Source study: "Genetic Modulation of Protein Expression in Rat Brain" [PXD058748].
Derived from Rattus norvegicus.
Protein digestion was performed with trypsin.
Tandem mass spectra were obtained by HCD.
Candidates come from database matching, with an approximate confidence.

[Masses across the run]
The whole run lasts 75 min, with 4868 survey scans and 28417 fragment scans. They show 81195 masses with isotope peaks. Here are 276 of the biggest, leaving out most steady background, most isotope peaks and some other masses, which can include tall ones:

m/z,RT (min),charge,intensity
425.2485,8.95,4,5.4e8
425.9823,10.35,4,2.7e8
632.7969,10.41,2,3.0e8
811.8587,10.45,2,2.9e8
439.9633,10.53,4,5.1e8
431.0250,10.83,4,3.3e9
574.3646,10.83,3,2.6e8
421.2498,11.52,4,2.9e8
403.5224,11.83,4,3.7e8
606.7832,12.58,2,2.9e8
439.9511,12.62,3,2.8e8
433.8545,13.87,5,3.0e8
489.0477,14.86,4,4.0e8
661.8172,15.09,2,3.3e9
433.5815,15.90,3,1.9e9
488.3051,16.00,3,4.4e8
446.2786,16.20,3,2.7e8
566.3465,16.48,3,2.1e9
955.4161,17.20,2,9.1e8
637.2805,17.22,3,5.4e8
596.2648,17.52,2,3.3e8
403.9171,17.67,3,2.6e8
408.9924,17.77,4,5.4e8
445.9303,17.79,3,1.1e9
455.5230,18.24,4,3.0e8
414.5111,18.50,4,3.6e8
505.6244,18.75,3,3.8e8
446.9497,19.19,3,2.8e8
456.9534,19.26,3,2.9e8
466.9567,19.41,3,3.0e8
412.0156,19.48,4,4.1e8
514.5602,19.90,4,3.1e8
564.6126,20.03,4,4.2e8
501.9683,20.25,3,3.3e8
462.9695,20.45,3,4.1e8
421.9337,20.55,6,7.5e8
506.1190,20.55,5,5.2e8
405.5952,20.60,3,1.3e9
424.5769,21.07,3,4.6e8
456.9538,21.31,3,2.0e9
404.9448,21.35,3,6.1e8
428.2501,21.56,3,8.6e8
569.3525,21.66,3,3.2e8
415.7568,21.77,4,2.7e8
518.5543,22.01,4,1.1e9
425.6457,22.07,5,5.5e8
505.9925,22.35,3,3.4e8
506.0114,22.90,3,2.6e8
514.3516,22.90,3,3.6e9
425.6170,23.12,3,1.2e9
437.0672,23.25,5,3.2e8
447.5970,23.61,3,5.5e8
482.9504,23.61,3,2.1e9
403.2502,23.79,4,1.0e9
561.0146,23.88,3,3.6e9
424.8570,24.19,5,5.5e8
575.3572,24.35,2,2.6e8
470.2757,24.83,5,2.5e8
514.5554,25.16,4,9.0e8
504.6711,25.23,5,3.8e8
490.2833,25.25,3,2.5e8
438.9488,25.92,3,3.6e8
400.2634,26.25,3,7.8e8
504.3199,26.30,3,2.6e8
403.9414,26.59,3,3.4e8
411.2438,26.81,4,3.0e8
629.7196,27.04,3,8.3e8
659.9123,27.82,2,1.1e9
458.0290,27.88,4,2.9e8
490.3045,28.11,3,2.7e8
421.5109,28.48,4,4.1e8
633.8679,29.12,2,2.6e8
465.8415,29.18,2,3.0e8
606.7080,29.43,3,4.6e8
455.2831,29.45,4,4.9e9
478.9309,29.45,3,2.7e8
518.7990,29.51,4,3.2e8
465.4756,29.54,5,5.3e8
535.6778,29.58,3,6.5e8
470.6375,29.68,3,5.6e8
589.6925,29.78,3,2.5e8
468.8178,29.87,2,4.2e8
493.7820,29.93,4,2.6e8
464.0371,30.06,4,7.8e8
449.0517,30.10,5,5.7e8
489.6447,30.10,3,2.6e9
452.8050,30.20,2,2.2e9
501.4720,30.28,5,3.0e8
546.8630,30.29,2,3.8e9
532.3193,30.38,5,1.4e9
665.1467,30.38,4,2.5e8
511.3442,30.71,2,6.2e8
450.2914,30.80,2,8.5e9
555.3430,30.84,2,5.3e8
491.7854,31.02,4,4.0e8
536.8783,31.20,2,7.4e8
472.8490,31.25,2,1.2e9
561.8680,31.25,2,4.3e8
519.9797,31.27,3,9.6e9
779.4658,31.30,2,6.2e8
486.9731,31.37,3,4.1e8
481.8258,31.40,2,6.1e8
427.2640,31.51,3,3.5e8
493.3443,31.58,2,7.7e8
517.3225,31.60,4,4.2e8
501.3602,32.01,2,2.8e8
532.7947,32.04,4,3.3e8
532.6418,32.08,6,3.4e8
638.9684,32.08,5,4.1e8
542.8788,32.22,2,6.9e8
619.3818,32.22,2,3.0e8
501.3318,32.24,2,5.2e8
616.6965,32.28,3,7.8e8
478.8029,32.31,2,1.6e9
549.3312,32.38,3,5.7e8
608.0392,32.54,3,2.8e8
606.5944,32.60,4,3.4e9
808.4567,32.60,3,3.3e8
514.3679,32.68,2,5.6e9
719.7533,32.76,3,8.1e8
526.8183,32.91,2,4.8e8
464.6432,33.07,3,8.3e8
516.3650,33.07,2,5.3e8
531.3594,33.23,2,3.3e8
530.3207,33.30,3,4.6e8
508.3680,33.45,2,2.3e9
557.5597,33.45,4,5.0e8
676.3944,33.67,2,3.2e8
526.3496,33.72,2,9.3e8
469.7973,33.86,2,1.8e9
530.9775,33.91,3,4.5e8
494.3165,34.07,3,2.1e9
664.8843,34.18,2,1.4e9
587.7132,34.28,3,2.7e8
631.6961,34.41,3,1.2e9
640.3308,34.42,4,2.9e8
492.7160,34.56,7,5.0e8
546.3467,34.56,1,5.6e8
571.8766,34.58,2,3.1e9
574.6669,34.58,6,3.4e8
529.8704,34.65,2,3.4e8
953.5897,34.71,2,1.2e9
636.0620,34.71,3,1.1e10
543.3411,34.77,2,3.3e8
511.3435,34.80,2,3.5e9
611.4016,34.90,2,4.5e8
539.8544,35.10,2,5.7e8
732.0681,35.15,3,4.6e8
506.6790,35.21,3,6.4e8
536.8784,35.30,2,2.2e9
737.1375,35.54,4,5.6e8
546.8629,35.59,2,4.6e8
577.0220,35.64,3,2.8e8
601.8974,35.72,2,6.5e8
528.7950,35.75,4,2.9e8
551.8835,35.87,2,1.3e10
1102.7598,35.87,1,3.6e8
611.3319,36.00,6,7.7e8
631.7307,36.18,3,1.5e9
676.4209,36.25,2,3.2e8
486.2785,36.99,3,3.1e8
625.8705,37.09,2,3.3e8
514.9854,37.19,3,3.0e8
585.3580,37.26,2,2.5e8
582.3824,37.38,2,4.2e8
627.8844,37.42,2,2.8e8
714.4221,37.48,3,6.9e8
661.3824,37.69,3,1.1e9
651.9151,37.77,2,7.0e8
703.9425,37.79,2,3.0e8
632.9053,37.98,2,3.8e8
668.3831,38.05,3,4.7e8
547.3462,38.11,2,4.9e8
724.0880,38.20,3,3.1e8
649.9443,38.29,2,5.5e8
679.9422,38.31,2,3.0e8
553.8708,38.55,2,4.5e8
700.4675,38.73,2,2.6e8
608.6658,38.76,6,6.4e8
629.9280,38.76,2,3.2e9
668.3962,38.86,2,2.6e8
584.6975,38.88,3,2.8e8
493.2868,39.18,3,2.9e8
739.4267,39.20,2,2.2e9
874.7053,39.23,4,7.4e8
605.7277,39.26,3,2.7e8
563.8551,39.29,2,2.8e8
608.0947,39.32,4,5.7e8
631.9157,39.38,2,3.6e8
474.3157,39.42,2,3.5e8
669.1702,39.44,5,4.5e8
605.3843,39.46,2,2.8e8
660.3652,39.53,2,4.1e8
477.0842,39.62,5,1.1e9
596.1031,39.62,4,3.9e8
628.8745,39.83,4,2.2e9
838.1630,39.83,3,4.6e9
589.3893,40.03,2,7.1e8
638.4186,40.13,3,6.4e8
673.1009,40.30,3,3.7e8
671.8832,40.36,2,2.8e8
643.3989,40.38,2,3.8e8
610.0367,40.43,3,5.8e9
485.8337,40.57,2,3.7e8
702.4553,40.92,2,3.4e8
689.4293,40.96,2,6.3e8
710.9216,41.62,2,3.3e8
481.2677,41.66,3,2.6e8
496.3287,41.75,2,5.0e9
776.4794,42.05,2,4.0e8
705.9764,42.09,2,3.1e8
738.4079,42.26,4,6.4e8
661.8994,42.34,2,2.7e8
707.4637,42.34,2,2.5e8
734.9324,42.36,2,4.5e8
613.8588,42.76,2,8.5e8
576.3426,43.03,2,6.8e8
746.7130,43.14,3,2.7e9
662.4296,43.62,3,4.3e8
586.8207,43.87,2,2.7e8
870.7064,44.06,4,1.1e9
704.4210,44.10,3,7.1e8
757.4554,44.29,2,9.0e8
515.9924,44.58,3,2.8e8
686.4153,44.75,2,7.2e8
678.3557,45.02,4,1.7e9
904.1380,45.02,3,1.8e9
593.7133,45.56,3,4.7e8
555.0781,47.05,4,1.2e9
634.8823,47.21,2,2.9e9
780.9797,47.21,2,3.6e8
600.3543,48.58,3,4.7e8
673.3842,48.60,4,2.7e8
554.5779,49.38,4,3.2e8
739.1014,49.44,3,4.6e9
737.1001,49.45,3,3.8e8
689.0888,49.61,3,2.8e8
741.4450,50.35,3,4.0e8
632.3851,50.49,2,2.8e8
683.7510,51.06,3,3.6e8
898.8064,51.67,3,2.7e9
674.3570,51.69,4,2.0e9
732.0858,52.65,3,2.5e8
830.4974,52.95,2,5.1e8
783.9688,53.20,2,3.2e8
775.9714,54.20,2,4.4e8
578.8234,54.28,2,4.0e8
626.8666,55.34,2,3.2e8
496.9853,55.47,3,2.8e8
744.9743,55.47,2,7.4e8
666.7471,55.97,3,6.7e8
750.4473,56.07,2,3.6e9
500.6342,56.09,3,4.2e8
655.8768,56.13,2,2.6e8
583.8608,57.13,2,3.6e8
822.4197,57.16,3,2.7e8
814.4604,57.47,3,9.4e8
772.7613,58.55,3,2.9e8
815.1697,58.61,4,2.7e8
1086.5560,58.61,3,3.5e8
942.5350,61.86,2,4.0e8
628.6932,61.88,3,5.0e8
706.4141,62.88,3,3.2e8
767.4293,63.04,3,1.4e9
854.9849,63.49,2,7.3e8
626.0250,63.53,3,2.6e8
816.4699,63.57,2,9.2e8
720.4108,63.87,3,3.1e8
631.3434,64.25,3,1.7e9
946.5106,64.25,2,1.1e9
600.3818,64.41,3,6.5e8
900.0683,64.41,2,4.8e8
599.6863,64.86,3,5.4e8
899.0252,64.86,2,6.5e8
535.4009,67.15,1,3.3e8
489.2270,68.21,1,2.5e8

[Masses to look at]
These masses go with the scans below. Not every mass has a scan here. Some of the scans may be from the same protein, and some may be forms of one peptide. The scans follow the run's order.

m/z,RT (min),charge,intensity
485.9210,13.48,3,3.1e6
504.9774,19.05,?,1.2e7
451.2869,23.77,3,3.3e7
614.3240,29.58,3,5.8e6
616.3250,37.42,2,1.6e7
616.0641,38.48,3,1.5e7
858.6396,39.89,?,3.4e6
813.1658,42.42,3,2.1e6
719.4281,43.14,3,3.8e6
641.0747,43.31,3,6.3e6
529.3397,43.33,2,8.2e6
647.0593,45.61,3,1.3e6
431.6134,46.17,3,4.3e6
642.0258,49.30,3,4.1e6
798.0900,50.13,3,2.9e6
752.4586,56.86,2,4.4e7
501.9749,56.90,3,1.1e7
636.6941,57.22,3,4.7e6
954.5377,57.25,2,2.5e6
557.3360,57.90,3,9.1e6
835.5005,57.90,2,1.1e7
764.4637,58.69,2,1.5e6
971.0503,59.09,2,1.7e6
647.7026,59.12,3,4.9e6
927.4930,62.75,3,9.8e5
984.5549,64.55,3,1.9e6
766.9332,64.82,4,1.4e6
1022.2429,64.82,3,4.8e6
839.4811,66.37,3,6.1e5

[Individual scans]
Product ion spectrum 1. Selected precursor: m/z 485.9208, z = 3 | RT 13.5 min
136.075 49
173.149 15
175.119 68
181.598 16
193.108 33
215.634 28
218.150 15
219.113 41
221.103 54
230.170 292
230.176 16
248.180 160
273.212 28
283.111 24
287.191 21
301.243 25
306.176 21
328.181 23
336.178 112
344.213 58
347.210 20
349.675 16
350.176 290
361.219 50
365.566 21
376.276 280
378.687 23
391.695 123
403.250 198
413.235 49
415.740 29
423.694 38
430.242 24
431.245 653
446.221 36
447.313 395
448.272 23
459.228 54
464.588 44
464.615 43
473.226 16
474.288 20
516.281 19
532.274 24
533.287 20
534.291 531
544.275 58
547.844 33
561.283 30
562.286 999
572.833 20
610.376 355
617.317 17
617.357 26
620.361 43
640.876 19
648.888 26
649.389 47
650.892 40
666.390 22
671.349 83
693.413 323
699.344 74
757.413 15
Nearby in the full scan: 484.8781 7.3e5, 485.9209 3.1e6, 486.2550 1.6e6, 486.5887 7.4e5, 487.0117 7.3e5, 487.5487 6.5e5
Annotation:
| m/z | ion |
|---|---|
| 376.28 | y1 |
| 447.31 | y2 |
| 610.38 | y3 |
| 757.41 | y4 |
| 287.19 | b1 |
| 344.21 | b2 |
| 431.25 | b3 |
| 562.29 | b4 |
| 699.34 | b5 |
| 350.18 | b5(2+) |
| 423.69 | b6(2+) |
| 693.41 | y4-CH4SO |
| 413.24 | b3-H2O |
| 544.28 | b4-H2O |
| 403.25 | a3 |
| 534.29 | a4 |
| 671.35 | a5 |
| 464.59 | parent-CH4SO(3+) |
| 136.08 | imm. Y |
| 230.17 | tag ion |
Assignment: (tmt)-GGSMHM(ox)YAK(tmt)
Confidence: high
Protein: Pyruvate dehydrogenase E1 component subunit alpha, somatic form, mitochondrial (Pdha1, P26284) (or a close relative)

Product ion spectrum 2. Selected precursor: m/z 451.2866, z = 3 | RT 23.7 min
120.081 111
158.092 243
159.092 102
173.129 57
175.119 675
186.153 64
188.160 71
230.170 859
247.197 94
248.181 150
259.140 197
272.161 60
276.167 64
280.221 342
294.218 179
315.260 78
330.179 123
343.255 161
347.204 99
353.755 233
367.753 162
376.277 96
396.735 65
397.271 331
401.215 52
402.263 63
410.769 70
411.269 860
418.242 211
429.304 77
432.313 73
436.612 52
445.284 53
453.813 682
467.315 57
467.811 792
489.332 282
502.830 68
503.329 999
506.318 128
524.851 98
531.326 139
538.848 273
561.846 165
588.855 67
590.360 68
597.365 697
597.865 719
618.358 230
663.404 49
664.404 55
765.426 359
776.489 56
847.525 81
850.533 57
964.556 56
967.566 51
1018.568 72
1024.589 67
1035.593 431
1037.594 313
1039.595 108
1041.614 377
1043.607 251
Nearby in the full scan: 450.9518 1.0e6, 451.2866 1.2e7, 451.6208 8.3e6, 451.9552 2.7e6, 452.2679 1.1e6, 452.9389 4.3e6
Annotation:
| m/z | ion |
|---|---|
| 175.12 | y1 |
| 276.17 | y2 |
| 347.20 | y3 |
| 418.24 | y4 |
| 531.33 | y5 |
| 618.36 | y6 |
| 765.43 | y7 |
| 294.22 | b1(2+) |
| 367.75 | b2(2+) |
| 411.27 | b3(2+) |
| 467.81 | b4(2+) |
| 503.33 | b5(2+) |
| 538.85 | b6(2+) |
| 158.09 | y1-NH3 |
| 259.14 | y2-NH3 |
| 330.18 | y3-NH3 |
| 401.22 | y4-NH3 |
| 402.26 | b3-H2O(2+) |
| 445.28 | parent-H2O(3+) |
| 272.16 | internal-SLA |
| 120.08 | imm. F |
| 230.17 | tag ion |
Assignment: (tmt)-K(tmt)FSLAATR
Confidence: high
Protein: Tropomodulin-2 (Tmod2, P70566)

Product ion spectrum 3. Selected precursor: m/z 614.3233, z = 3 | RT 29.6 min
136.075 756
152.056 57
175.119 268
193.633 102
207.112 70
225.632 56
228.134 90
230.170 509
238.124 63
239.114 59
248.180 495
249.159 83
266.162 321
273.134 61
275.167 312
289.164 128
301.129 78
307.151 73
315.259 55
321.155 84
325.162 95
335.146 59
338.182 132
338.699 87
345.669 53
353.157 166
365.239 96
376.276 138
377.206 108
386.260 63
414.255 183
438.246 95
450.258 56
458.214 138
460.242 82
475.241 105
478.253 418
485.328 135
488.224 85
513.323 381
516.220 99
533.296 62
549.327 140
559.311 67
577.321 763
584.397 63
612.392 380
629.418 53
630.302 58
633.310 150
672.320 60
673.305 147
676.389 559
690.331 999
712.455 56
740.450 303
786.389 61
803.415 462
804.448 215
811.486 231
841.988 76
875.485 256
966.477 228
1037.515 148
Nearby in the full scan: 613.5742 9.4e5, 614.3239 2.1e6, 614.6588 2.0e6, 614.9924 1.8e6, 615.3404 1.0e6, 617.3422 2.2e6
Annotation:
| m/z | ion |
|---|---|
| 175.12 | y1 |
| 338.18 | y2 |
| 475.24 | y3 |
| 238.12 | y3(2+) |
| 633.31 | y5 |
| 690.33 | y6 |
| 345.67 | y6(2+) |
| 803.42 | y7 |
| 966.48 | y8 |
| 1037.52 | y9 |
| 377.21 | b1 |
| 478.25 | b2 |
| 577.32 | b3 |
| 676.39 | b4 |
| 804.45 | b5 |
| 875.49 | b6 |
| 321.16 | y2-NH3 |
| 458.21 | y3-NH3 |
| 672.32 | y6-H2O |
| 673.31 | y6-NH3 |
| 786.39 | y7-NH3 |
| 414.26 | b2-CH4SO |
| 460.24 | b2-H2O |
| 513.32 | b3-CH4SO |
| 559.31 | b3-H2O |
| 612.39 | b4-CH4SO |
| 740.45 | b5-CH4SO |
| 811.49 | b6-CH4SO |
| 450.26 | a2 |
| 549.33 | a3 |
| 228.13 | internal-VQ |
| 239.11 | internal-TH |
| 273.13 | internal-HY-CO |
| 301.13 | internal-HY |
| 353.16 | internal-GGTH |
| 136.08 | imm. Y |
| 230.17 | tag ion |
Assignment: (tmt)-M(ox)TVVQAYIGGTHYR
Confidence: high
Protein: Plasma membrane calcium-transporting ATPase 4 (Atp2b4, Q64542)

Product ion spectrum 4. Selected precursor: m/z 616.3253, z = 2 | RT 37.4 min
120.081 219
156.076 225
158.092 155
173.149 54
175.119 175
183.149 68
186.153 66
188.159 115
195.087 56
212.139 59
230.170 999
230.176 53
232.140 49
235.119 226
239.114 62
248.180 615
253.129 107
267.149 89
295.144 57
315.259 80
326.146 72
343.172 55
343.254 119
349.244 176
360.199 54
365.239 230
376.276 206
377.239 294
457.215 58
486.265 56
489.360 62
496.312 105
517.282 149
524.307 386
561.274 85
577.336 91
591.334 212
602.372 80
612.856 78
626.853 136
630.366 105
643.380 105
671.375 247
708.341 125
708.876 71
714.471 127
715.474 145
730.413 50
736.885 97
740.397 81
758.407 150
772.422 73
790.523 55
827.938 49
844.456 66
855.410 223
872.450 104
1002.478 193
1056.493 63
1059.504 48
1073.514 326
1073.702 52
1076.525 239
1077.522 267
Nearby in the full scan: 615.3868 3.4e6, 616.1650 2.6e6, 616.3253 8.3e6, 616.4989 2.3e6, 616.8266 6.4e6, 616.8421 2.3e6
Annotation:
| m/z | ion |
|---|---|
| 175.12 | y1 |
| 232.14 | y2 |
| 360.20 | y3 |
| 561.27 | y5 |
| 708.34 | y6 |
| 855.41 | y7 |
| 377.24 | b1 |
| 524.31 | b2 |
| 671.38 | b3 |
| 758.41 | b4 |
| 872.45 | b5 |
| 158.09 | y1-NH3 |
| 343.17 | y3-NH3 |
| 457.22 | y4-NH3 |
| 740.40 | b4-H2O |
| 349.24 | a1 |
| 496.31 | a2 |
| 643.38 | a3 |
| 730.41 | a4 |
| 844.46 | a5 |
| 120.08 | imm. F |
| 230.17 | tag ion |
Assignment: (tmt)-FFFSNQGR
Confidence: high
Protein: Complex I intermediate-associated protein 30, mitochondrial (Ndufaf1, A6HPG9)

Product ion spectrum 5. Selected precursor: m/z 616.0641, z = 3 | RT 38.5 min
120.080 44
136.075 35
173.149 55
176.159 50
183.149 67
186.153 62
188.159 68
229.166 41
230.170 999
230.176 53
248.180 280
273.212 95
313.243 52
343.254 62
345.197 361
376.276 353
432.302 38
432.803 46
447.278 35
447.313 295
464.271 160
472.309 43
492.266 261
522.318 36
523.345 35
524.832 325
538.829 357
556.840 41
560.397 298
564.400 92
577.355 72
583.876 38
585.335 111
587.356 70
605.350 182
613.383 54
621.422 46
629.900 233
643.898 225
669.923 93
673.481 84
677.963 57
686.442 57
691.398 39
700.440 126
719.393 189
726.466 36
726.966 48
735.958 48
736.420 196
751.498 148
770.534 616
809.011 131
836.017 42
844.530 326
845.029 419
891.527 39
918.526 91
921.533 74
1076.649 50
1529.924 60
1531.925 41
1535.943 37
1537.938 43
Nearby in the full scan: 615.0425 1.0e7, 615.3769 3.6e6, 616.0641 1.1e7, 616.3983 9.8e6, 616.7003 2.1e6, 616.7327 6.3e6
Annotation:
| m/z | ion |
|---|---|
| 376.28 | y1 |
| 447.31 | y2 |
| 560.40 | y3 |
| 673.48 | y4 |
| 770.53 | y5 |
| 564.40 | y6(2+) |
| 621.42 | y7(2+) |
| 677.96 | y8(2+) |
| 751.50 | y9(2+) |
| 345.20 | b1 |
| 492.27 | b2 |
| 605.35 | b3 |
| 719.39 | b4 |
| 1076.65 | b5 |
| 538.83 | b5(2+) |
| 587.36 | b6(2+) |
| 643.90 | b7(2+) |
| 700.44 | b8(2+) |
| 735.96 | b9(2+) |
| 464.27 | a2 |
| 577.36 | a3 |
| 691.40 | a4 |
| 472.31 | internal-NK(tmt) |
| 120.08 | imm. F |
| 230.17 | tag ion |
Assignment: (tmt)-DFINK(tmt)PILAK(tmt)
Confidence: high
Protein: Phospholipase D1 (Pld1, P70496)

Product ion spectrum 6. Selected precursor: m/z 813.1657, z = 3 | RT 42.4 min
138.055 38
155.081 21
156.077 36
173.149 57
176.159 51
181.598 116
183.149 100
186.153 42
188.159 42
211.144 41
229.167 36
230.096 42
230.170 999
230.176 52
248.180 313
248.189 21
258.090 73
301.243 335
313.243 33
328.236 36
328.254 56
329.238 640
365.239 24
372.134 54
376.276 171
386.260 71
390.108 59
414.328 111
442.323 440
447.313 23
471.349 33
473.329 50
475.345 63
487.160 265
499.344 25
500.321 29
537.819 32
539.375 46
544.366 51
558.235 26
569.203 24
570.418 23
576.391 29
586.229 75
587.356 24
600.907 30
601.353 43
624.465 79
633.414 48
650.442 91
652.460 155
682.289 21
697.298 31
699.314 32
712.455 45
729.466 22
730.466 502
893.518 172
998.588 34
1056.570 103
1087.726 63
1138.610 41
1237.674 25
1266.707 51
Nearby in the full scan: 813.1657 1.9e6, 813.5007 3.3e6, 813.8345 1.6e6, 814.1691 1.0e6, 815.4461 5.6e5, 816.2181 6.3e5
Annotation:
| m/z | ion |
|---|---|
| 376.28 | y1 |
| 475.35 | y2 |
| 576.39 | y3 |
| 633.41 | y4 |
| 730.47 | y5 |
| 1087.73 | y6 |
| 544.37 | y6(2+) |
| 600.91 | y7(2+) |
| 650.44 | y8(2+) |
| 893.52 | y12(2+) |
| 998.59 | y14(2+) |
| 329.24 | b1 |
| 442.32 | b2 |
| 539.38 | b3 |
| 652.46 | b4 |
| 1138.61 | b8 |
| 1237.67 | b9 |
| 712.46 | y5-H2O |
| 301.24 | a1 |
| 414.33 | a2 |
| 624.47 | a4 |
| 155.08 | internal-PG |
| 183.15 | internal-IP-CO |
| 211.14 | internal-IP |
| 230.10 | internal-PC(cam)-CO |
| 258.09 | internal-PC(cam) |
| 372.13 | internal-PC(cam)N |
| 390.11 | internal-C(cam)ND |
| 471.35 | internal-IK(tmt) |
| 487.16 | internal-PC(cam)ND |
| 570.42 | internal-VIK(tmt) |
| 586.23 | internal-PC(cam)NDV |
| 697.30 | internal-PLPC(cam)ND |
| 699.31 | internal-PC(cam)NDVI |
| 230.17 | tag ion |
Assignment: (tmt)-VIPLPC(cam)NDVIK(tmt)PGTVK(tmt)
Confidence: high
Protein: DnaJ heat shock protein family (Hsp40) member B5 (Dnajb5, A0A0G2K9H9)

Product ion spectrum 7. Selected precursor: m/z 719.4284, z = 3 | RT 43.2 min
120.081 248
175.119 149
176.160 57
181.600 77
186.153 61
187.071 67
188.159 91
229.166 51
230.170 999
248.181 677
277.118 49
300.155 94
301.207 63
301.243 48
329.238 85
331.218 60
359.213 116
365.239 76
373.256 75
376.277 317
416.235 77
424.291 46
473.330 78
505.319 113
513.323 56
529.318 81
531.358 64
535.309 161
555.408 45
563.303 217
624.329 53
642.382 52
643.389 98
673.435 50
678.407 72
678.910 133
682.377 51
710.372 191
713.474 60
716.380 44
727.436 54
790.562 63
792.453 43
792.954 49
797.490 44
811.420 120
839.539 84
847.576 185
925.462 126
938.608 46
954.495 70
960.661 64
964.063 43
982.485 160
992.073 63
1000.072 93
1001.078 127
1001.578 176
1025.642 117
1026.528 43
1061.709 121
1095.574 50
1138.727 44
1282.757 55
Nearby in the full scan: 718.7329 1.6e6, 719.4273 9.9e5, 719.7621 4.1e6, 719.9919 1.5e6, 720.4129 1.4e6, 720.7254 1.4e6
Annotation:
| m/z | ion |
|---|---|
| 376.28 | y1 |
| 790.56 | y3 |
| 847.58 | y4 |
| 424.29 | y4(2+) |
| 960.66 | y5 |
| 1061.71 | y6 |
| 531.36 | y6(2+) |
| 673.44 | y9(2+) |
| 797.49 | y11(2+) |
| 359.21 | b1 |
| 416.24 | b2 |
| 563.30 | b3 |
| 710.37 | b4 |
| 811.42 | b5 |
| 925.46 | b6 |
| 982.49 | b7 |
| 1095.57 | b8 |
| 331.22 | a1 |
| 535.31 | a3 |
| 682.38 | a4 |
| 954.50 | a7 |
| 120.08 | imm. F |
| 230.17 | tag ion |
Assignment: (tmt)-EGFFTNGLTLGGK(tmt)K(tmt)
Confidence: high
Protein: Profilin-2 (Pfn2, Q9EPC6)

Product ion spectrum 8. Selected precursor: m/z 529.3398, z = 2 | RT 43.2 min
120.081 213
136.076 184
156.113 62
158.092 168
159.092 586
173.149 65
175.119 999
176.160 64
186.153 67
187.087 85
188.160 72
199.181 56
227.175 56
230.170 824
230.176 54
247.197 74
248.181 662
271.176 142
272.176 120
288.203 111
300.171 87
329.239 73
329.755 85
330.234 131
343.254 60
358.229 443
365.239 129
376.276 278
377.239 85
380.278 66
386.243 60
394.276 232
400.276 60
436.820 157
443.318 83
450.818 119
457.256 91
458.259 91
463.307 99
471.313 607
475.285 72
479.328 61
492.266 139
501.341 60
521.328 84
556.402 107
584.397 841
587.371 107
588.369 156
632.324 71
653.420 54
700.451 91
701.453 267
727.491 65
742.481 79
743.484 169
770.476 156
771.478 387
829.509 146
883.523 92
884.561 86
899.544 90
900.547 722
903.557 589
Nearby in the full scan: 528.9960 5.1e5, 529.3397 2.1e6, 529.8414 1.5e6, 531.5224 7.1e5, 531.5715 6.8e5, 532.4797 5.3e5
Annotation:
| m/z | ion |
|---|---|
| 175.12 | y1 |
| 288.20 | y2 |
| 587.37 | y4 |
| 386.24 | y6(2+) |
| 400.28 | b2 |
| 471.31 | b3 |
| 584.40 | b4 |
| 770.48 | b5 |
| 158.09 | y1-NH3 |
| 271.18 | y2-NH3 |
| 457.26 | y3-NH3 |
| 443.32 | a3 |
| 556.40 | a4 |
| 742.48 | a5 |
| 159.09 | imm. W |
| 230.17 | tag ion |
Assignment: (tmt)-GLALWIR
Confidence: low
Other possibilities: (tmt)-GLALIWR - very low

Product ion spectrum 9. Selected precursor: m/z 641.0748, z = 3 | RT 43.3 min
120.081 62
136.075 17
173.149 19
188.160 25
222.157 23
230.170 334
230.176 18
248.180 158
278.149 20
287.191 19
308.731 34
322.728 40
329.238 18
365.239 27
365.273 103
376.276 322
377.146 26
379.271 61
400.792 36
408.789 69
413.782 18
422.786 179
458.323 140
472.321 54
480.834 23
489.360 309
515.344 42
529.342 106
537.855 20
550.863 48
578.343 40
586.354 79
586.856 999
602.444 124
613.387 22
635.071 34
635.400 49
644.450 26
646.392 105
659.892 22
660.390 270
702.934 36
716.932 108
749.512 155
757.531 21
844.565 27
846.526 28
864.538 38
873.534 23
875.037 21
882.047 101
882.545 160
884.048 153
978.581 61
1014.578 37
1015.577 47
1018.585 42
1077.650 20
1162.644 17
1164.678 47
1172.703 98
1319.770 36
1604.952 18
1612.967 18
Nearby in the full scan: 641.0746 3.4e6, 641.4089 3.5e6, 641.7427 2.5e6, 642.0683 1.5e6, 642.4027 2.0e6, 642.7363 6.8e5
Annotation:
| m/z | ion |
|---|---|
| 376.28 | y1 |
| 489.36 | y2 |
| 602.44 | y3 |
| 749.51 | y4 |
| 864.54 | y5 |
| 978.58 | y6 |
| 1077.65 | y7 |
| 1164.68 | y8 |
| 287.19 | b1 |
| 644.45 | b2 |
| 322.73 | b2(2+) |
| 757.53 | b3 |
| 379.27 | b3(2+) |
| 844.57 | b4 |
| 422.79 | b4(2+) |
| 472.32 | b5(2+) |
| 529.34 | b6(2+) |
| 1172.70 | b7 |
| 586.86 | b7(2+) |
| 1319.77 | b8 |
| 660.39 | b8(2+) |
| 716.93 | b9(2+) |
| 846.53 | y5-H2O |
| 413.78 | b4-H2O(2+) |
| 578.34 | b7-NH3(2+) |
| 635.07 | parent-H2O(3+) |
| 635.40 | parent-NH3(3+) |
| 377.15 | internal-NDF |
| 120.08 | imm. F |
| 230.17 | tag ion |
Assignment: (tmt)-GK(tmt)ISVNDFIIK(tmt)
Confidence: high
Protein: Dihydrolipoyllysine-residue acetyltransferase component of pyruvate dehydrogenase complex, mitochondrial (Dlat, P08461)

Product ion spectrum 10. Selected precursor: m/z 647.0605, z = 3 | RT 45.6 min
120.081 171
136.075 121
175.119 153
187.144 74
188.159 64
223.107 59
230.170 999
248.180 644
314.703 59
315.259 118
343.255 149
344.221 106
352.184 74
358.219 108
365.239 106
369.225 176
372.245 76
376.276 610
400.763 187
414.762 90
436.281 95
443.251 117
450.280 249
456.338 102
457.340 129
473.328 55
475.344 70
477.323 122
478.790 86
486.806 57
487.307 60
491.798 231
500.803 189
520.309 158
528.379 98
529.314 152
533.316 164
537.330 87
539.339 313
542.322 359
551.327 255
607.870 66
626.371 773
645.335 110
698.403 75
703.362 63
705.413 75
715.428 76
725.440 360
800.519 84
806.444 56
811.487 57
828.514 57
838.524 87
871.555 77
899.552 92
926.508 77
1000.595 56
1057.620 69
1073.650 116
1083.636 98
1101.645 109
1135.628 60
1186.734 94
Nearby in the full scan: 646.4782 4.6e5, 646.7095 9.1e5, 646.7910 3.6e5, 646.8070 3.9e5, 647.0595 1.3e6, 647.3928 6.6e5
Annotation:
| m/z | ion |
|---|---|
| 376.28 | y1 |
| 539.34 | y2 |
| 626.37 | y3 |
| 725.44 | y4 |
| 838.52 | y5 |
| 314.70 | b3(2+) |
| 715.43 | b4 |
| 358.22 | b4(2+) |
| 828.51 | b5 |
| 414.76 | b5(2+) |
| 899.55 | b6 |
| 450.28 | b6(2+) |
| 1000.60 | b7 |
| 500.80 | b7(2+) |
| 1101.65 | b8 |
| 551.33 | b8(2+) |
| 607.87 | b9(2+) |
| 698.40 | b4-NH3 |
| 811.49 | b5-NH3 |
| 491.80 | b7-H2O(2+) |
| 1083.64 | b8-H2O |
| 542.32 | b8-H2O(2+) |
| 800.52 | a5 |
| 871.56 | a6 |
| 1073.65 | a8 |
| 443.25 | internal-LESI |
| 136.08 | imm. Y |
| 230.17 | tag ion |
Assignment: (tmt)-RLESIATTLVSYK(tmt)
Confidence: high
Protein: Ankyrin repeat and FYVE domain containing 1 (Ankfy1, A0A8I5Y6Q8)

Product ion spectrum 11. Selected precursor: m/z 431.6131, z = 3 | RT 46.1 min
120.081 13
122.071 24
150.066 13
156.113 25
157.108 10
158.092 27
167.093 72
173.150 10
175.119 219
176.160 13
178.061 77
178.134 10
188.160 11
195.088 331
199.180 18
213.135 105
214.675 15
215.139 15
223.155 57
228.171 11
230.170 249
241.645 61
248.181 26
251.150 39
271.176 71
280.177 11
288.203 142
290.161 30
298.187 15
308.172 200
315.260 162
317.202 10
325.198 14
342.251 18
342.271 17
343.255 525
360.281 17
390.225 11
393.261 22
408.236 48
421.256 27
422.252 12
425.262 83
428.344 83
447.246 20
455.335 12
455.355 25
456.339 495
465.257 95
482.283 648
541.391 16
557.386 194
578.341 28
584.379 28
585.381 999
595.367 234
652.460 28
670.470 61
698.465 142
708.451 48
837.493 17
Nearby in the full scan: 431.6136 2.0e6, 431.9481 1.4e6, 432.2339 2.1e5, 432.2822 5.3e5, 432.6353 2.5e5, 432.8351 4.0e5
Annotation:
| m/z | ion |
|---|---|
| 175.12 | y1 |
| 288.20 | y2 |
| 425.26 | y3 |
| 213.14 | y3(2+) |
| 482.28 | y4 |
| 241.65 | y4(2+) |
| 595.37 | y5 |
| 298.19 | y5(2+) |
| 708.45 | y6 |
| 837.49 | y7 |
| 343.26 | b1 |
| 456.34 | b2 |
| 585.38 | b3 |
| 698.47 | b4 |
| 157.11 | y1-H2O |
| 158.09 | y1-NH3 |
| 271.18 | y2-NH3 |
| 408.24 | y3-NH3 |
| 465.26 | y4-NH3 |
| 578.34 | y5-NH3 |
| 315.26 | a1 |
| 428.34 | a2 |
| 557.39 | a3 |
| 670.47 | a4 |
| 167.09 | internal-GH-CO |
| 195.09 | internal-GH |
| 223.16 | internal-HI-CO |
| 251.15 | internal-HI |
| 308.17 | internal-IGH |
| 421.26 | internal-LIGH |
| 230.17 | tag ion |
Assignment: (tmt)-LIELIGHIR
Confidence: high
Protein: Major facilitator superfamily domain-containing protein 6 (Mfsd6, A6INV8)

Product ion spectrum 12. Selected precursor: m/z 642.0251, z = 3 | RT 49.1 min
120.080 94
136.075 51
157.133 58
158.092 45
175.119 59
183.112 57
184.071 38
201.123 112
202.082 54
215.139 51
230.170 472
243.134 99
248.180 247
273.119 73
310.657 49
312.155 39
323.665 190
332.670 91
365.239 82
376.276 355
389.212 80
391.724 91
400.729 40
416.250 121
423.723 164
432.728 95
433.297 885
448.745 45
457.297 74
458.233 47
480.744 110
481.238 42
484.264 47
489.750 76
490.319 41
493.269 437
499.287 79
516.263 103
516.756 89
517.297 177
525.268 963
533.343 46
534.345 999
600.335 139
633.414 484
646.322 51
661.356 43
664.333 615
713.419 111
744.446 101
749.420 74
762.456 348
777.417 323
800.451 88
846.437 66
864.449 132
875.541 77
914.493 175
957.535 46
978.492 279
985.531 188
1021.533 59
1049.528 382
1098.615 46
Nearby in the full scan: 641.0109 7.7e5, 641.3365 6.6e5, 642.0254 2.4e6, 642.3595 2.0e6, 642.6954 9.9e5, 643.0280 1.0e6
Annotation:
| m/z | ion |
|---|---|
| 376.28 | y1 |
| 433.30 | y2 |
| 534.35 | y3 |
| 633.41 | y4 |
| 762.46 | y5 |
| 875.54 | y6 |
| 416.25 | b1 |
| 517.30 | b2 |
| 664.33 | b3 |
| 777.42 | b4 |
| 864.45 | b5 |
| 978.49 | b6 |
| 1049.53 | b7 |
| 744.45 | y5-H2O |
| 499.29 | b2-H2O |
| 600.34 | b3-CH4SO |
| 646.32 | b3-H2O |
| 713.42 | b4-CH4SO |
| 800.45 | b5-CH4SO |
| 846.44 | b5-H2O |
| 914.49 | b6-CH4SO |
| 985.53 | b7-CH4SO |
| 1098.62 | b8-CH4SO |
| 749.42 | a4 |
| 1021.53 | a7 |
| 183.11 | internal-LS-H2O |
| 184.07 | internal-SN-H2O |
| 201.12 | internal-LS |
| 202.08 | internal-SN |
| 215.14 | internal-LE-CO |
| 243.13 | internal-LE |
| 273.12 | internal-SNA |
| 230.17 | tag ion |
Assignment: (tmt)-WTM(ox)LSNALEVTGK(tmt)
Confidence: high
Protein: Alpha-1B-glycoprotein (A1bg, Q9EPH1)

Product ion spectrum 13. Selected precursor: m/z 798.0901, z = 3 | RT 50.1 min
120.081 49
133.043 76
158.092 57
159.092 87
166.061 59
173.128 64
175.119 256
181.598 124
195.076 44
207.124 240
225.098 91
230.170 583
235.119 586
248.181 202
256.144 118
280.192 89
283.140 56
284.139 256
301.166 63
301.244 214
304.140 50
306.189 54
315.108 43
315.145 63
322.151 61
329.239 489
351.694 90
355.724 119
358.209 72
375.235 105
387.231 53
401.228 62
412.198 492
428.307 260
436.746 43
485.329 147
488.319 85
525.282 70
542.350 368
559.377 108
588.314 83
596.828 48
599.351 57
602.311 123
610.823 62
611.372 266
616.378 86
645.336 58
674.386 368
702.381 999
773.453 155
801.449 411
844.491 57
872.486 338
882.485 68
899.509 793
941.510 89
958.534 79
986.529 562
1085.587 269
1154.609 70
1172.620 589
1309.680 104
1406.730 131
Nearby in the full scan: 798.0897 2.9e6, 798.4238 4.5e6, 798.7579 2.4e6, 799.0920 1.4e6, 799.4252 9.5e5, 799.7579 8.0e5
Annotation:
| m/z | ion |
|---|---|
| 175.12 | y1 |
| 375.24 | y3 |
| 488.32 | y4 |
| 616.38 | y5 |
| 899.51 | y7 |
| 1085.59 | y8 |
| 1172.62 | y9 |
| 1309.68 | y10 |
| 1406.73 | y11 |
| 329.24 | b1 |
| 428.31 | b2 |
| 485.33 | b3 |
| 542.35 | b4 |
| 702.38 | b5 |
| 801.45 | b6 |
| 872.49 | b7 |
| 986.53 | b8 |
| 610.82 | b10(2+) |
| 158.09 | y1-NH3 |
| 358.21 | y3-NH3 |
| 599.35 | y5-NH3 |
| 882.49 | y7-NH3 |
| 1154.61 | y9-H2O |
| 602.31 | b10-NH3(2+) |
| 645.34 | b11-H2O(2+) |
| 301.24 | a1 |
| 674.39 | a5 |
| 773.45 | a6 |
| 844.49 | a7 |
| 958.53 | a8 |
| 207.12 | internal-PH-CO |
| 225.10 | internal-HS |
| 235.12 | internal-PH |
| 256.14 | internal-WP-CO |
| 283.14 | internal-ANP |
| 284.14 | internal-WP |
| 304.14 | internal-PHS-H2O |
| 315.15 | internal-WQ |
| 322.15 | internal-PHS |
| 412.20 | internal-PWQ |
| 525.28 | internal-PWQI |
| 133.04 | imm. C(cam) |
| 159.09 | imm. W |
| 230.17 | tag ion |
Assignment: (tmt)-VVGGC(cam)VANPHSWPWQISLR
Confidence: high
Protein: Plasminogen (Plg, A0ABK0LPF3)

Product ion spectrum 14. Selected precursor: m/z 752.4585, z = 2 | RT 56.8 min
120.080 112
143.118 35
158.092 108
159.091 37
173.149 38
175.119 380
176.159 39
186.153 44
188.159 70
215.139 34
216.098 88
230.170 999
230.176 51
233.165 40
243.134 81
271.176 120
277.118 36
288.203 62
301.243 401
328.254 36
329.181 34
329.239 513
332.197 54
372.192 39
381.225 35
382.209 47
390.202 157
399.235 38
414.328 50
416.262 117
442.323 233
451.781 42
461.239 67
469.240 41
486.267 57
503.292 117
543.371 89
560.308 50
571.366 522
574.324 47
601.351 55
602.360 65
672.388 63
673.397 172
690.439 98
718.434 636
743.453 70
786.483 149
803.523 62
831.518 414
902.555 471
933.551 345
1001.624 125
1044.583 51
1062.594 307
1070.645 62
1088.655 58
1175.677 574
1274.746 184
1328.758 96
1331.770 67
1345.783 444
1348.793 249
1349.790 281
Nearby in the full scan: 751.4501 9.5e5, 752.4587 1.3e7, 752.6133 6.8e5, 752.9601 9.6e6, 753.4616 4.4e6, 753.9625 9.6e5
Annotation:
| m/z | ion |
|---|---|
| 175.12 | y1 |
| 288.20 | y2 |
| 416.26 | y3 |
| 503.29 | y4 |
| 602.36 | y5 |
| 673.40 | y6 |
| 786.48 | y7 |
| 933.55 | y8 |
| 1062.59 | y9 |
| 1175.68 | y10 |
| 329.24 | b1 |
| 442.32 | b2 |
| 571.37 | b3 |
| 718.43 | b4 |
| 831.52 | b5 |
| 902.56 | b6 |
| 1001.62 | b7 |
| 1088.66 | b8 |
| 158.09 | y1-NH3 |
| 271.18 | y2-NH3 |
| 399.24 | y3-NH3 |
| 486.27 | y4-NH3 |
| 1044.58 | y9-H2O |
| 1070.65 | b8-H2O |
| 301.24 | a1 |
| 414.33 | a2 |
| 543.37 | a3 |
| 690.44 | a4 |
| 803.52 | a5 |
| 743.45 | parent-H2O(2+) |
| 215.14 | internal-LE-CO |
| 216.10 | internal-SQ |
| 243.13 | internal-LE |
| 277.12 | internal-EF |
| 329.18 | internal-SQL |
| 332.20 | internal-FIA |
| 372.19 | internal-LEF-H2O |
| 390.20 | internal-LEF |
| 461.24 | internal-EFIA |
| 120.08 | imm. F |
| 230.17 | tag ion |
Assignment: (tmt)-VLEFIAVSQLR
Confidence: high
Protein: Lon protease homolog, mitochondrial (Lonp1, Q924S5)

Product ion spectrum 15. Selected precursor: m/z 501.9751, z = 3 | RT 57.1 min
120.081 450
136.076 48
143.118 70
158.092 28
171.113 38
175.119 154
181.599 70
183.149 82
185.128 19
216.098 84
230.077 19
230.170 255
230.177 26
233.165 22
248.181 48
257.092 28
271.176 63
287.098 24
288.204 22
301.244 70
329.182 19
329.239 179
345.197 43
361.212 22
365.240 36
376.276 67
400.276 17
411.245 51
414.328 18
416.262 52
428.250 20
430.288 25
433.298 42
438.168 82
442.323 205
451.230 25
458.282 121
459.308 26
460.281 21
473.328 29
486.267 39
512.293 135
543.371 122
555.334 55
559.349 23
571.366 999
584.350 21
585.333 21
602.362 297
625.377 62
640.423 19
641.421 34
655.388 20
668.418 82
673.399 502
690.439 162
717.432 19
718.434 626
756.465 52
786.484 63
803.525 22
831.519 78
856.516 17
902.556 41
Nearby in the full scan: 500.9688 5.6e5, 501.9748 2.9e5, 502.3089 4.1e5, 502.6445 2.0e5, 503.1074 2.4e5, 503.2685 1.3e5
The same neutral mass as scan 14, in a different charge state and at about the same time. Shared peaks include that scan's b5, b6, y1, y2, y3, y5, y6 and y7.
Annotation:
| m/z | ion |
|---|---|
| 175.12 | y1 |
| 288.20 | y2 |
| 416.26 | y3 |
| 602.36 | y5 |
| 673.40 | y6 |
| 786.48 | y7 |
| 329.24 | b1 |
| 442.32 | b2 |
| 571.37 | b3 |
| 718.43 | b4 |
| 831.52 | b5 |
| 902.56 | b6 |
| 158.09 | y1-NH3 |
| 271.18 | y2-NH3 |
| 486.27 | y4-NH3 |
| 584.35 | y5-H2O |
| 585.33 | y5-NH3 |
| 655.39 | y6-H2O |
| 301.24 | a1 |
| 414.33 | a2 |
| 543.37 | a3 |
| 690.44 | a4 |
| 803.53 | a5 |
| 143.12 | internal-AV-CO |
| 171.11 | internal-AV |
| 185.13 | internal-IA |
| 216.10 | internal-SQ |
| 329.18 | internal-SQL |
| 428.25 | internal-VSQL |
| 120.08 | imm. F |
| 230.17 | tag ion |
Assignment: (tmt)-VLEFIAVSQLR
Confidence: high
Protein: Lon protease homolog, mitochondrial (Lonp1, Q924S5)

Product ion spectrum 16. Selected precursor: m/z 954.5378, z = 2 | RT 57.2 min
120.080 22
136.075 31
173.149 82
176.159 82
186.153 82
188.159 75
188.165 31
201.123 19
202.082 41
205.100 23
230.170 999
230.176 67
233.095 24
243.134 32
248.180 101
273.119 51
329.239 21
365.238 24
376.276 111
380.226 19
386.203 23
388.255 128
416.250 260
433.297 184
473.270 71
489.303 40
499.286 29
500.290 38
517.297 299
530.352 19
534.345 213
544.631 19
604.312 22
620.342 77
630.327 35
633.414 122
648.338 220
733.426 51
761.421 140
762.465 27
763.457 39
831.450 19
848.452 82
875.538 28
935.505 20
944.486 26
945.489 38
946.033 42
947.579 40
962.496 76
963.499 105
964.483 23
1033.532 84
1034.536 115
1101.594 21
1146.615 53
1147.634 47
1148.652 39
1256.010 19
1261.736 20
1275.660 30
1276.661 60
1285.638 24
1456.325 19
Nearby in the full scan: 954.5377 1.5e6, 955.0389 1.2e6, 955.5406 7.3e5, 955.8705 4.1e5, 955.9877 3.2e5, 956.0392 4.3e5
Compared with scan 12, the neutral mass is about 15.99 Da lighter. The peaks in common include that scan's b1, b2, y1, y2, y3, y4 and y6. Moved by the same mass: that scan's b3 to 648.34, b4 to 761.42, b5 to 848.45, b6 to 962.50, b7 to 1033.53.
Annotation:
| m/z | ion |
|---|---|
| 376.28 | y1 |
| 433.30 | y2 |
| 534.35 | y3 |
| 633.41 | y4 |
| 875.54 | y6 |
| 416.25 | b1 |
| 517.30 | b2 |
| 648.34 | b3 |
| 761.42 | b4 |
| 848.45 | b5 |
| 962.50 | b6 |
| 1033.53 | b7 |
| 1146.62 | b8 |
| 1275.66 | b9 |
| 499.29 | b2-H2O |
| 630.33 | b3-H2O |
| 944.49 | b6-H2O |
| 388.26 | a1 |
| 489.30 | a2 |
| 620.34 | a3 |
| 733.43 | a4 |
| 201.12 | internal-LS |
| 202.08 | internal-SN |
| 205.10 | internal-TM-CO |
| 233.10 | internal-TM |
| 243.13 | internal-LE |
| 273.12 | internal-SNA |
| 386.20 | internal-LSNA |
| 230.17 | tag ion |
Assignment: (tmt)-WTMLSNALEVTGK(tmt)
Confidence: high
Protein: Alpha-1B-glycoprotein (A1bg, Q9EPH1)

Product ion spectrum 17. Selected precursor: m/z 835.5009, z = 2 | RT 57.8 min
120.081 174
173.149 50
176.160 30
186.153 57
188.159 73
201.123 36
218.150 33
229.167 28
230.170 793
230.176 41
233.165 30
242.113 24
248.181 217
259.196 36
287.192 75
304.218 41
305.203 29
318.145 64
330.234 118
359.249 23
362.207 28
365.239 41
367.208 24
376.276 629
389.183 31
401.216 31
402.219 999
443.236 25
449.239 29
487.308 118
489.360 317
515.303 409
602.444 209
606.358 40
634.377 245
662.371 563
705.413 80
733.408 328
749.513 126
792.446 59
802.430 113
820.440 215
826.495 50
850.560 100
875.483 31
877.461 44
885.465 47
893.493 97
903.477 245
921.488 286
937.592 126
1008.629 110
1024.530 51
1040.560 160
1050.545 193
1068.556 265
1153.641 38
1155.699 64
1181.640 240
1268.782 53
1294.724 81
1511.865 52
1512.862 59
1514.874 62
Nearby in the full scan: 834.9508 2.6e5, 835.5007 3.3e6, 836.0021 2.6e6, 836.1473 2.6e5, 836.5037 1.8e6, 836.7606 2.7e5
Annotation:
| m/z | ion |
|---|---|
| 376.28 | y1 |
| 489.36 | y2 |
| 602.44 | y3 |
| 749.51 | y4 |
| 850.56 | y5 |
| 937.59 | y6 |
| 1008.63 | y7 |
| 1155.70 | y8 |
| 1268.78 | y9 |
| 287.19 | b1 |
| 402.22 | b2 |
| 515.30 | b3 |
| 662.37 | b4 |
| 733.41 | b5 |
| 820.44 | b6 |
| 921.49 | b7 |
| 1068.56 | b8 |
| 1181.64 | b9 |
| 1294.72 | b10 |
| 359.25 | y1-NH3 |
| 802.43 | b6-H2O |
| 903.48 | b7-H2O |
| 1050.55 | b8-H2O |
| 259.20 | a1 |
| 487.31 | a3 |
| 634.38 | a4 |
| 705.41 | a5 |
| 792.45 | a6 |
| 893.49 | a7 |
| 1040.56 | a8 |
| 1153.64 | a9 |
| 826.50 | parent-H2O(2+) |
| 362.21 | internal-TFL |
| 449.24 | internal-STFL |
| 120.08 | imm. F |
| 230.17 | tag ion |
Assignment: (tmt)-GDLFASTFLIK(tmt)
Confidence: high
Protein: Ankyrin repeat and FYVE domain containing 1 (Ankfy1, A0A8I5Y6Q8)

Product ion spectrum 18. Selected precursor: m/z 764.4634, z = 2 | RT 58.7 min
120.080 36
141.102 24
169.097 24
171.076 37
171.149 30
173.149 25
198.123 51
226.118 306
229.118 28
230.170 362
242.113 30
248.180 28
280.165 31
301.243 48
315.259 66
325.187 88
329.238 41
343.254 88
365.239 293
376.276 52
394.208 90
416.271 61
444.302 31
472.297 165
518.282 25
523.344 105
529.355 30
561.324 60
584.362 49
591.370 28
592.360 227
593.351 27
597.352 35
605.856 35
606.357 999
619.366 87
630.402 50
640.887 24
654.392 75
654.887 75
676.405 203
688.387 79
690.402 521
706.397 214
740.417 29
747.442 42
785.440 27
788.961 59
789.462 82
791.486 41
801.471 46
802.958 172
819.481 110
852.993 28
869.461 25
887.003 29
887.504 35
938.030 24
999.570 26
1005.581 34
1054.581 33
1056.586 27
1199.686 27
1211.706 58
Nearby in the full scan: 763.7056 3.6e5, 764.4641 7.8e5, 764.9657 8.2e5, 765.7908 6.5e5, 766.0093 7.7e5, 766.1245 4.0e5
Annotation:
| m/z | ion |
|---|---|
| 376.28 | y1 |
| 523.34 | y2 |
| 785.44 | y4 |
| 999.57 | y6 |
| 1199.69 | y8 |
| 329.24 | b1 |
| 416.27 | b2 |
| 529.36 | b3 |
| 630.40 | b4 |
| 1005.58 | b7 |
| 301.24 | a1 |
| 120.08 | imm. F |
| 230.17 | tag ion |
Assignment: (tmt)-VSLTLFDFK(tmt)
Confidence: fairly high
Protein: Phosphatidylinositol 4-phosphate 3-kinase C2 domain-containing subunit alpha (Pik3c2a, D3ZTF6)

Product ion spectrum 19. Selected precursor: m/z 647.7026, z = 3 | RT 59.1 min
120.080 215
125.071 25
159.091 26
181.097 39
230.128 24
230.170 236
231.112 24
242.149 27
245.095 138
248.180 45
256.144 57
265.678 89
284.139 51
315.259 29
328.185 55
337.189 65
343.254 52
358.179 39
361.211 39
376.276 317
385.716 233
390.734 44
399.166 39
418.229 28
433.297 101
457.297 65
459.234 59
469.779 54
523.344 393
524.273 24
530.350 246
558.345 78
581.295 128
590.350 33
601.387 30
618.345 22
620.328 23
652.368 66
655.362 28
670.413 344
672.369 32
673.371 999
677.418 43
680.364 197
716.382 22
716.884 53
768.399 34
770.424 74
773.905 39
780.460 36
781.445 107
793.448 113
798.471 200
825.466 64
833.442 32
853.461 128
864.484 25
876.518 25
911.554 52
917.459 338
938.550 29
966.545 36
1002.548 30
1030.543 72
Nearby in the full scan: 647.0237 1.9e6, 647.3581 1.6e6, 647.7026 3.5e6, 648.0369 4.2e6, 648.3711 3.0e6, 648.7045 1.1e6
Annotation:
| m/z | ion |
|---|---|
| 376.28 | y1 |
| 523.34 | y2 |
| 670.41 | y3 |
| 798.47 | y4 |
| 911.55 | y5 |
| 343.25 | b1 |
| 457.30 | b2 |
| 558.35 | b3 |
| 673.37 | b4 |
| 770.42 | b5 |
| 917.46 | b6 |
| 1030.54 | b7 |
| 780.46 | y4-H2O |
| 781.45 | y4-NH3 |
| 655.36 | b4-H2O |
| 853.46 | b6-CH4SO |
| 966.55 | b7-CH4SO |
| 315.26 | a1 |
| 530.35 | a3 |
| 1002.55 | a7 |
| 242.15 | internal-LQ |
| 245.10 | internal-PM(ox) |
| 358.18 | internal-PM(ox)L |
| 120.08 | imm. F |
| 230.17 | tag ion |
Assignment: (tmt)-LNTDPM(ox)LLQFFK(tmt)
Confidence: high
Protein: Ubiquitin carboxyl-terminal hydrolase 7 (Usp7, Q4VSI4)

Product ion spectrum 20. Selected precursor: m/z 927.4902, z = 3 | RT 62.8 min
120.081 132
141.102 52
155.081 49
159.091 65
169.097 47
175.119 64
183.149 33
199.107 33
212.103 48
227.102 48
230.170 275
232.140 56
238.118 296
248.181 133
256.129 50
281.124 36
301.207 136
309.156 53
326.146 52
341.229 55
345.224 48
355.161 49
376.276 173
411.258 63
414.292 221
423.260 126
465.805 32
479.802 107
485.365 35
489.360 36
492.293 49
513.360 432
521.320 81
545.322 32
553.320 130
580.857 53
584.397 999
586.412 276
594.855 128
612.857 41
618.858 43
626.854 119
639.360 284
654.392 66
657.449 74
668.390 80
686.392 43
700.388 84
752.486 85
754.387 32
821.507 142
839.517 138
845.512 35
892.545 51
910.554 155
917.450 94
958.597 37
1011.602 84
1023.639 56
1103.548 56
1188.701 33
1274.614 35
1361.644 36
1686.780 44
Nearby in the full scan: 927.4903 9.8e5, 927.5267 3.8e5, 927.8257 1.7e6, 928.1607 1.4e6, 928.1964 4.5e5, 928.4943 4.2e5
Annotation:
| m/z | ion |
|---|---|
| 175.12 | y1 |
| 232.14 | y2 |
| 345.22 | y3 |
| 492.29 | y4 |
| 639.36 | y5 |
| 754.39 | y6 |
| 917.45 | y7 |
| 1103.55 | y9 |
| 1274.61 | y11 |
| 1361.64 | y12 |
| 1686.78 | y16 |
| 301.21 | b1 |
| 414.29 | b2 |
| 513.36 | b3 |
| 584.40 | b4 |
| 752.49 | b6 |
| 839.52 | b7 |
| 910.55 | b8 |
| 1023.64 | b9 |
| 821.51 | b7-H2O |
| 892.55 | b8-H2O |
| 485.37 | a3 |
| 141.10 | internal-AP-CO |
| 155.08 | internal-PG |
| 169.10 | internal-AP |
| 212.10 | internal-PGG |
| 238.12 | internal-PAS-H2O |
| 256.13 | internal-PAS |
| 326.15 | internal-PGGN |
| 120.08 | imm. F |
| 230.17 | tag ion |
Assignment: (tmt)-ALVAPASALAPGGNSGNSVYDFFLGR
Confidence: high
Protein: Delta(14)-sterol reductase TM7SF2 (Tm7sf2, A6HZC6)

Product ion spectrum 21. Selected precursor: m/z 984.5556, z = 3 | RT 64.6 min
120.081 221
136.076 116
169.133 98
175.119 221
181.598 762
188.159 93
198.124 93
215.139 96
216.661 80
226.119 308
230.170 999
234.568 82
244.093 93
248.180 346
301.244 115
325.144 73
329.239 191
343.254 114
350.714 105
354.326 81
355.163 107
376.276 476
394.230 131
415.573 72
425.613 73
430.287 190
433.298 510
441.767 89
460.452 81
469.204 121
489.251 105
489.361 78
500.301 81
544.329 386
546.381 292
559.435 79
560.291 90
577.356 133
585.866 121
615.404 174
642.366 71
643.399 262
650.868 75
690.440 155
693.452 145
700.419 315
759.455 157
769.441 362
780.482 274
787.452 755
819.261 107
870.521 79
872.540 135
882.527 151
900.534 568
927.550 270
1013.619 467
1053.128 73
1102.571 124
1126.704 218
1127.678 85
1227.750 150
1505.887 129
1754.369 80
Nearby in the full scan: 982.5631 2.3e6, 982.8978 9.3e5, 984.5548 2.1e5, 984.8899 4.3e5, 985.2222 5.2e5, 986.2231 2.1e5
Annotation:
| m/z | ion |
|---|---|
| 376.28 | y1 |
| 433.30 | y2 |
| 546.38 | y3 |
| 693.45 | y4 |
| 780.48 | y5 |
| 927.55 | y6 |
| 329.24 | b1 |
| 430.29 | b2 |
| 544.33 | b3 |
| 643.40 | b4 |
| 700.42 | b5 |
| 787.45 | b6 |
| 900.53 | b7 |
| 1013.62 | b8 |
| 1126.70 | b9 |
| 1227.75 | b10 |
| 769.44 | b6-H2O |
| 882.53 | b7-H2O |
| 301.24 | a1 |
| 615.40 | a4 |
| 759.46 | a6 |
| 872.54 | a7 |
| 198.12 | internal-PQ-CO |
| 215.14 | internal-LT |
| 226.12 | internal-PQ |
| 244.09 | internal-EN |
| 355.16 | internal-PQE |
| 469.20 | internal-PQEN |
| 120.08 | imm. F |
| 230.17 | tag ion |
Assignment: (tmt)-VTNVGSLLLTPQENESLFSFLGK(tmt)
Confidence: high
Protein: Actin nucleation-promoting factor WASL (Wasl, O08816)

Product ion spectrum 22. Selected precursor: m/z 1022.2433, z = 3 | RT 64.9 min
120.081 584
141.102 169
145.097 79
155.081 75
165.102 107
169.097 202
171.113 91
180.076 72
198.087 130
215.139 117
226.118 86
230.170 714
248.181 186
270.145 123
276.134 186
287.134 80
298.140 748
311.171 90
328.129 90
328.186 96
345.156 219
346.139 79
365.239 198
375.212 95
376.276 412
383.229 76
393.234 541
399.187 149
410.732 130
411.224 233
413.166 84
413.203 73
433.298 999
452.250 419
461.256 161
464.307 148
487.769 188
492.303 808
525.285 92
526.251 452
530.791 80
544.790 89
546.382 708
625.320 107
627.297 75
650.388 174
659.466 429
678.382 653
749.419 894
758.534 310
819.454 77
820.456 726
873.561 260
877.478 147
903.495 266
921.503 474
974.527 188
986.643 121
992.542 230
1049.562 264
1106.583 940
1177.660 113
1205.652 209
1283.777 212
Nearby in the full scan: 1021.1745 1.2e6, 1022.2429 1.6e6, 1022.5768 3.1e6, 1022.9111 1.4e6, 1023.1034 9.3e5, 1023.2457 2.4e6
Annotation:
| m/z | ion |
|---|---|
| 376.28 | y1 |
| 433.30 | y2 |
| 546.38 | y3 |
| 659.47 | y4 |
| 758.53 | y5 |
| 873.56 | y6 |
| 986.64 | y7 |
| 1283.78 | y10 |
| 393.23 | b1 |
| 492.30 | b2 |
| 678.38 | b3 |
| 749.42 | b4 |
| 820.46 | b5 |
| 921.50 | b6 |
| 992.54 | b7 |
| 1049.56 | b8 |
| 1106.58 | b9 |
| 1205.65 | b10 |
| 903.50 | b6-H2O |
| 974.53 | b7-H2O |
| 365.24 | a1 |
| 464.31 | a2 |
| 650.39 | a3 |
| 1177.66 | a10 |
| 141.10 | internal-PA-CO |
| 169.10 | internal-PA |
| 171.11 | internal-IG |
| 215.14 | internal-IT |
| 270.15 | internal-TPA |
| 276.13 | internal-FQ |
| 287.13 | internal-TAGG |
| 298.14 | internal-PAE |
| 328.19 | internal-IDV |
| 383.23 | internal-ITPA |
| 399.19 | internal-TPAE |
| 411.22 | internal-PAEI |
| 526.25 | internal-PAEID |
| 625.32 | internal-PAEIDV |
| 120.08 | imm. F |
| 230.17 | tag ion |
Assignment: (tmt)-YVWAATAGGVFQSITPAEIDVIIGK(tmt)
Confidence: high
Protein: Profilin-2 (Pfn2, Q9EPC6)

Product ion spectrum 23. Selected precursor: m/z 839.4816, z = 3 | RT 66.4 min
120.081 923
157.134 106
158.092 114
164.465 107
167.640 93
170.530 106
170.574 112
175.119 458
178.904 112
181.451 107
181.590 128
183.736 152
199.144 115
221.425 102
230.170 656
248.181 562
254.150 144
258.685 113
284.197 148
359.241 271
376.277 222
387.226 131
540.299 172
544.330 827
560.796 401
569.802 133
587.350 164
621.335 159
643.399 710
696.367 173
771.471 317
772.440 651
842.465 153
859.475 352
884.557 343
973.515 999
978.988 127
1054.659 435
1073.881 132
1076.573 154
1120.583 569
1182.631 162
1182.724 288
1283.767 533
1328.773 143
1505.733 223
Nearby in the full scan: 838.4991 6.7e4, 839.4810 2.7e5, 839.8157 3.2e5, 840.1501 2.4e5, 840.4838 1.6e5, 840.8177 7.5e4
Annotation:
| m/z | ion |
|---|---|
| 175.12 | y1 |
| 359.24 | y3 |
| 587.35 | y5 |
| 771.47 | y7 |
| 884.56 | y8 |
| 1054.66 | y10 |
| 1182.72 | y12 |
| 1283.77 | y13 |
| 544.33 | b3 |
| 643.40 | b4 |
| 772.44 | b5 |
| 859.48 | b6 |
| 973.52 | b7 |
| 1120.58 | b8 |
| 158.09 | y1-NH3 |
| 284.20 | internal-GIL |
| 120.08 | imm. F |
| 230.17 | tag ion |
Assignment: (tmt)-SLNVESNFITGAGILALVEALR
Confidence: high
Protein: Tropomodulin-2 (Tmod2, P70566)

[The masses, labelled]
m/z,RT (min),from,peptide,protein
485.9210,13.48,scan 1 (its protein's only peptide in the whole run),(tmt)-GGSMHM(ox)YAK(tmt),Pdha1 (or a close relative) (rests on one peptide)
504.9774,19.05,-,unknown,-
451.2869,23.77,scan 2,(tmt)-K(tmt)FSLAATR,Tmod2
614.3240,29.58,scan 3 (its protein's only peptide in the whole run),(tmt)-M(ox)TVVQAYIGGTHYR,Atp2b4 (rests on one peptide)
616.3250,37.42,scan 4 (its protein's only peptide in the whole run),(tmt)-FFFSNQGR,Ndufaf1 (rests on one peptide)
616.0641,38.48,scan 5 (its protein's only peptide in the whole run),(tmt)-DFINK(tmt)PILAK(tmt),Pld1 (rests on one peptide)
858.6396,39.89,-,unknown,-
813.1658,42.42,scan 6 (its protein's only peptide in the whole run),(tmt)-VIPLPC(cam)NDVIK(tmt)PGTVK(tmt),Dnajb5 (rests on one peptide)
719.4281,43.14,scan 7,(tmt)-EGFFTNGLTLGGK(tmt)K(tmt),Pfn2
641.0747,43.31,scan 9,(tmt)-GK(tmt)ISVNDFIIK(tmt),Dlat
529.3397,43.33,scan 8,(tmt)-GLALWIR (uncertain),-
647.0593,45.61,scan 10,(tmt)-RLESIATTLVSYK(tmt),Ankfy1
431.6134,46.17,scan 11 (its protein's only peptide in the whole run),(tmt)-LIELIGHIR,Mfsd6 (rests on one peptide)
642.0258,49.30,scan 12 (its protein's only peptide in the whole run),(tmt)-WTM(ox)LSNALEVTGK(tmt),A1bg (rests on one peptide)
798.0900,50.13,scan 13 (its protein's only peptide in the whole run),(tmt)-VVGGC(cam)VANPHSWPWQISLR,Plg (rests on one peptide)
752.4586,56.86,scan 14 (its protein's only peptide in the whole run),(tmt)-VLEFIAVSQLR,Lonp1 (rests on one peptide)
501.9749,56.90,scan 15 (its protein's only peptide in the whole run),(tmt)-VLEFIAVSQLR,Lonp1 (rests on one peptide)
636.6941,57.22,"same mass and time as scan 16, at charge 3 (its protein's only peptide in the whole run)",(tmt)-WTMLSNALEVTGK(tmt),A1bg (rests on one peptide)
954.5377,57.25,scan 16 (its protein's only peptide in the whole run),(tmt)-WTMLSNALEVTGK(tmt),A1bg (rests on one peptide)
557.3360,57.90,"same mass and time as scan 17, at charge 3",(tmt)-GDLFASTFLIK(tmt),Ankfy1
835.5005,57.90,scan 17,(tmt)-GDLFASTFLIK(tmt),Ankfy1
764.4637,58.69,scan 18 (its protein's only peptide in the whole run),(tmt)-VSLTLFDFK(tmt),Pik3c2a (rests on one peptide)
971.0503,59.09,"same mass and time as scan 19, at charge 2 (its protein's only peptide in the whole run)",(tmt)-LNTDPM(ox)LLQFFK(tmt),Usp7 (rests on one peptide)
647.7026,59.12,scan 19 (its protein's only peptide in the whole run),(tmt)-LNTDPM(ox)LLQFFK(tmt),Usp7 (rests on one peptide)
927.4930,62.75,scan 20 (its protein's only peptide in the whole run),(tmt)-ALVAPASALAPGGNSGNSVYDFFLGR,Tm7sf2 (rests on one peptide)
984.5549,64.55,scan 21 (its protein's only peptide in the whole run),(tmt)-VTNVGSLLLTPQENESLFSFLGK(tmt),Wasl (rests on one peptide)
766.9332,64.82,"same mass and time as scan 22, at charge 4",(tmt)-YVWAATAGGVFQSITPAEIDVIIGK(tmt),Pfn2
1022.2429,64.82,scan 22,(tmt)-YVWAATAGGVFQSITPAEIDVIIGK(tmt),Pfn2
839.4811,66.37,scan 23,(tmt)-SLNVESNFITGAGILALVEALR,Tmod2

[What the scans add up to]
- Scans 2 and 23: 2 peptides of Tropomodulin-2 (Tmod2, P70566). These scans cover residues 230-237 and 258-279 of its 351 residues.
- Scans 7 and 22: 2 peptides of Profilin-2 (Pfn2, Q9EPC6). These scans cover residues 30-54 and 57-70 of its 140 residues.
- Scans 10 and 17: 2 peptides of Ankyrin repeat and FYVE domain containing 1 (Ankfy1, A0A8I5Y6Q8). These scans cover residues 277-289 and 310-320 of its 1179 residues.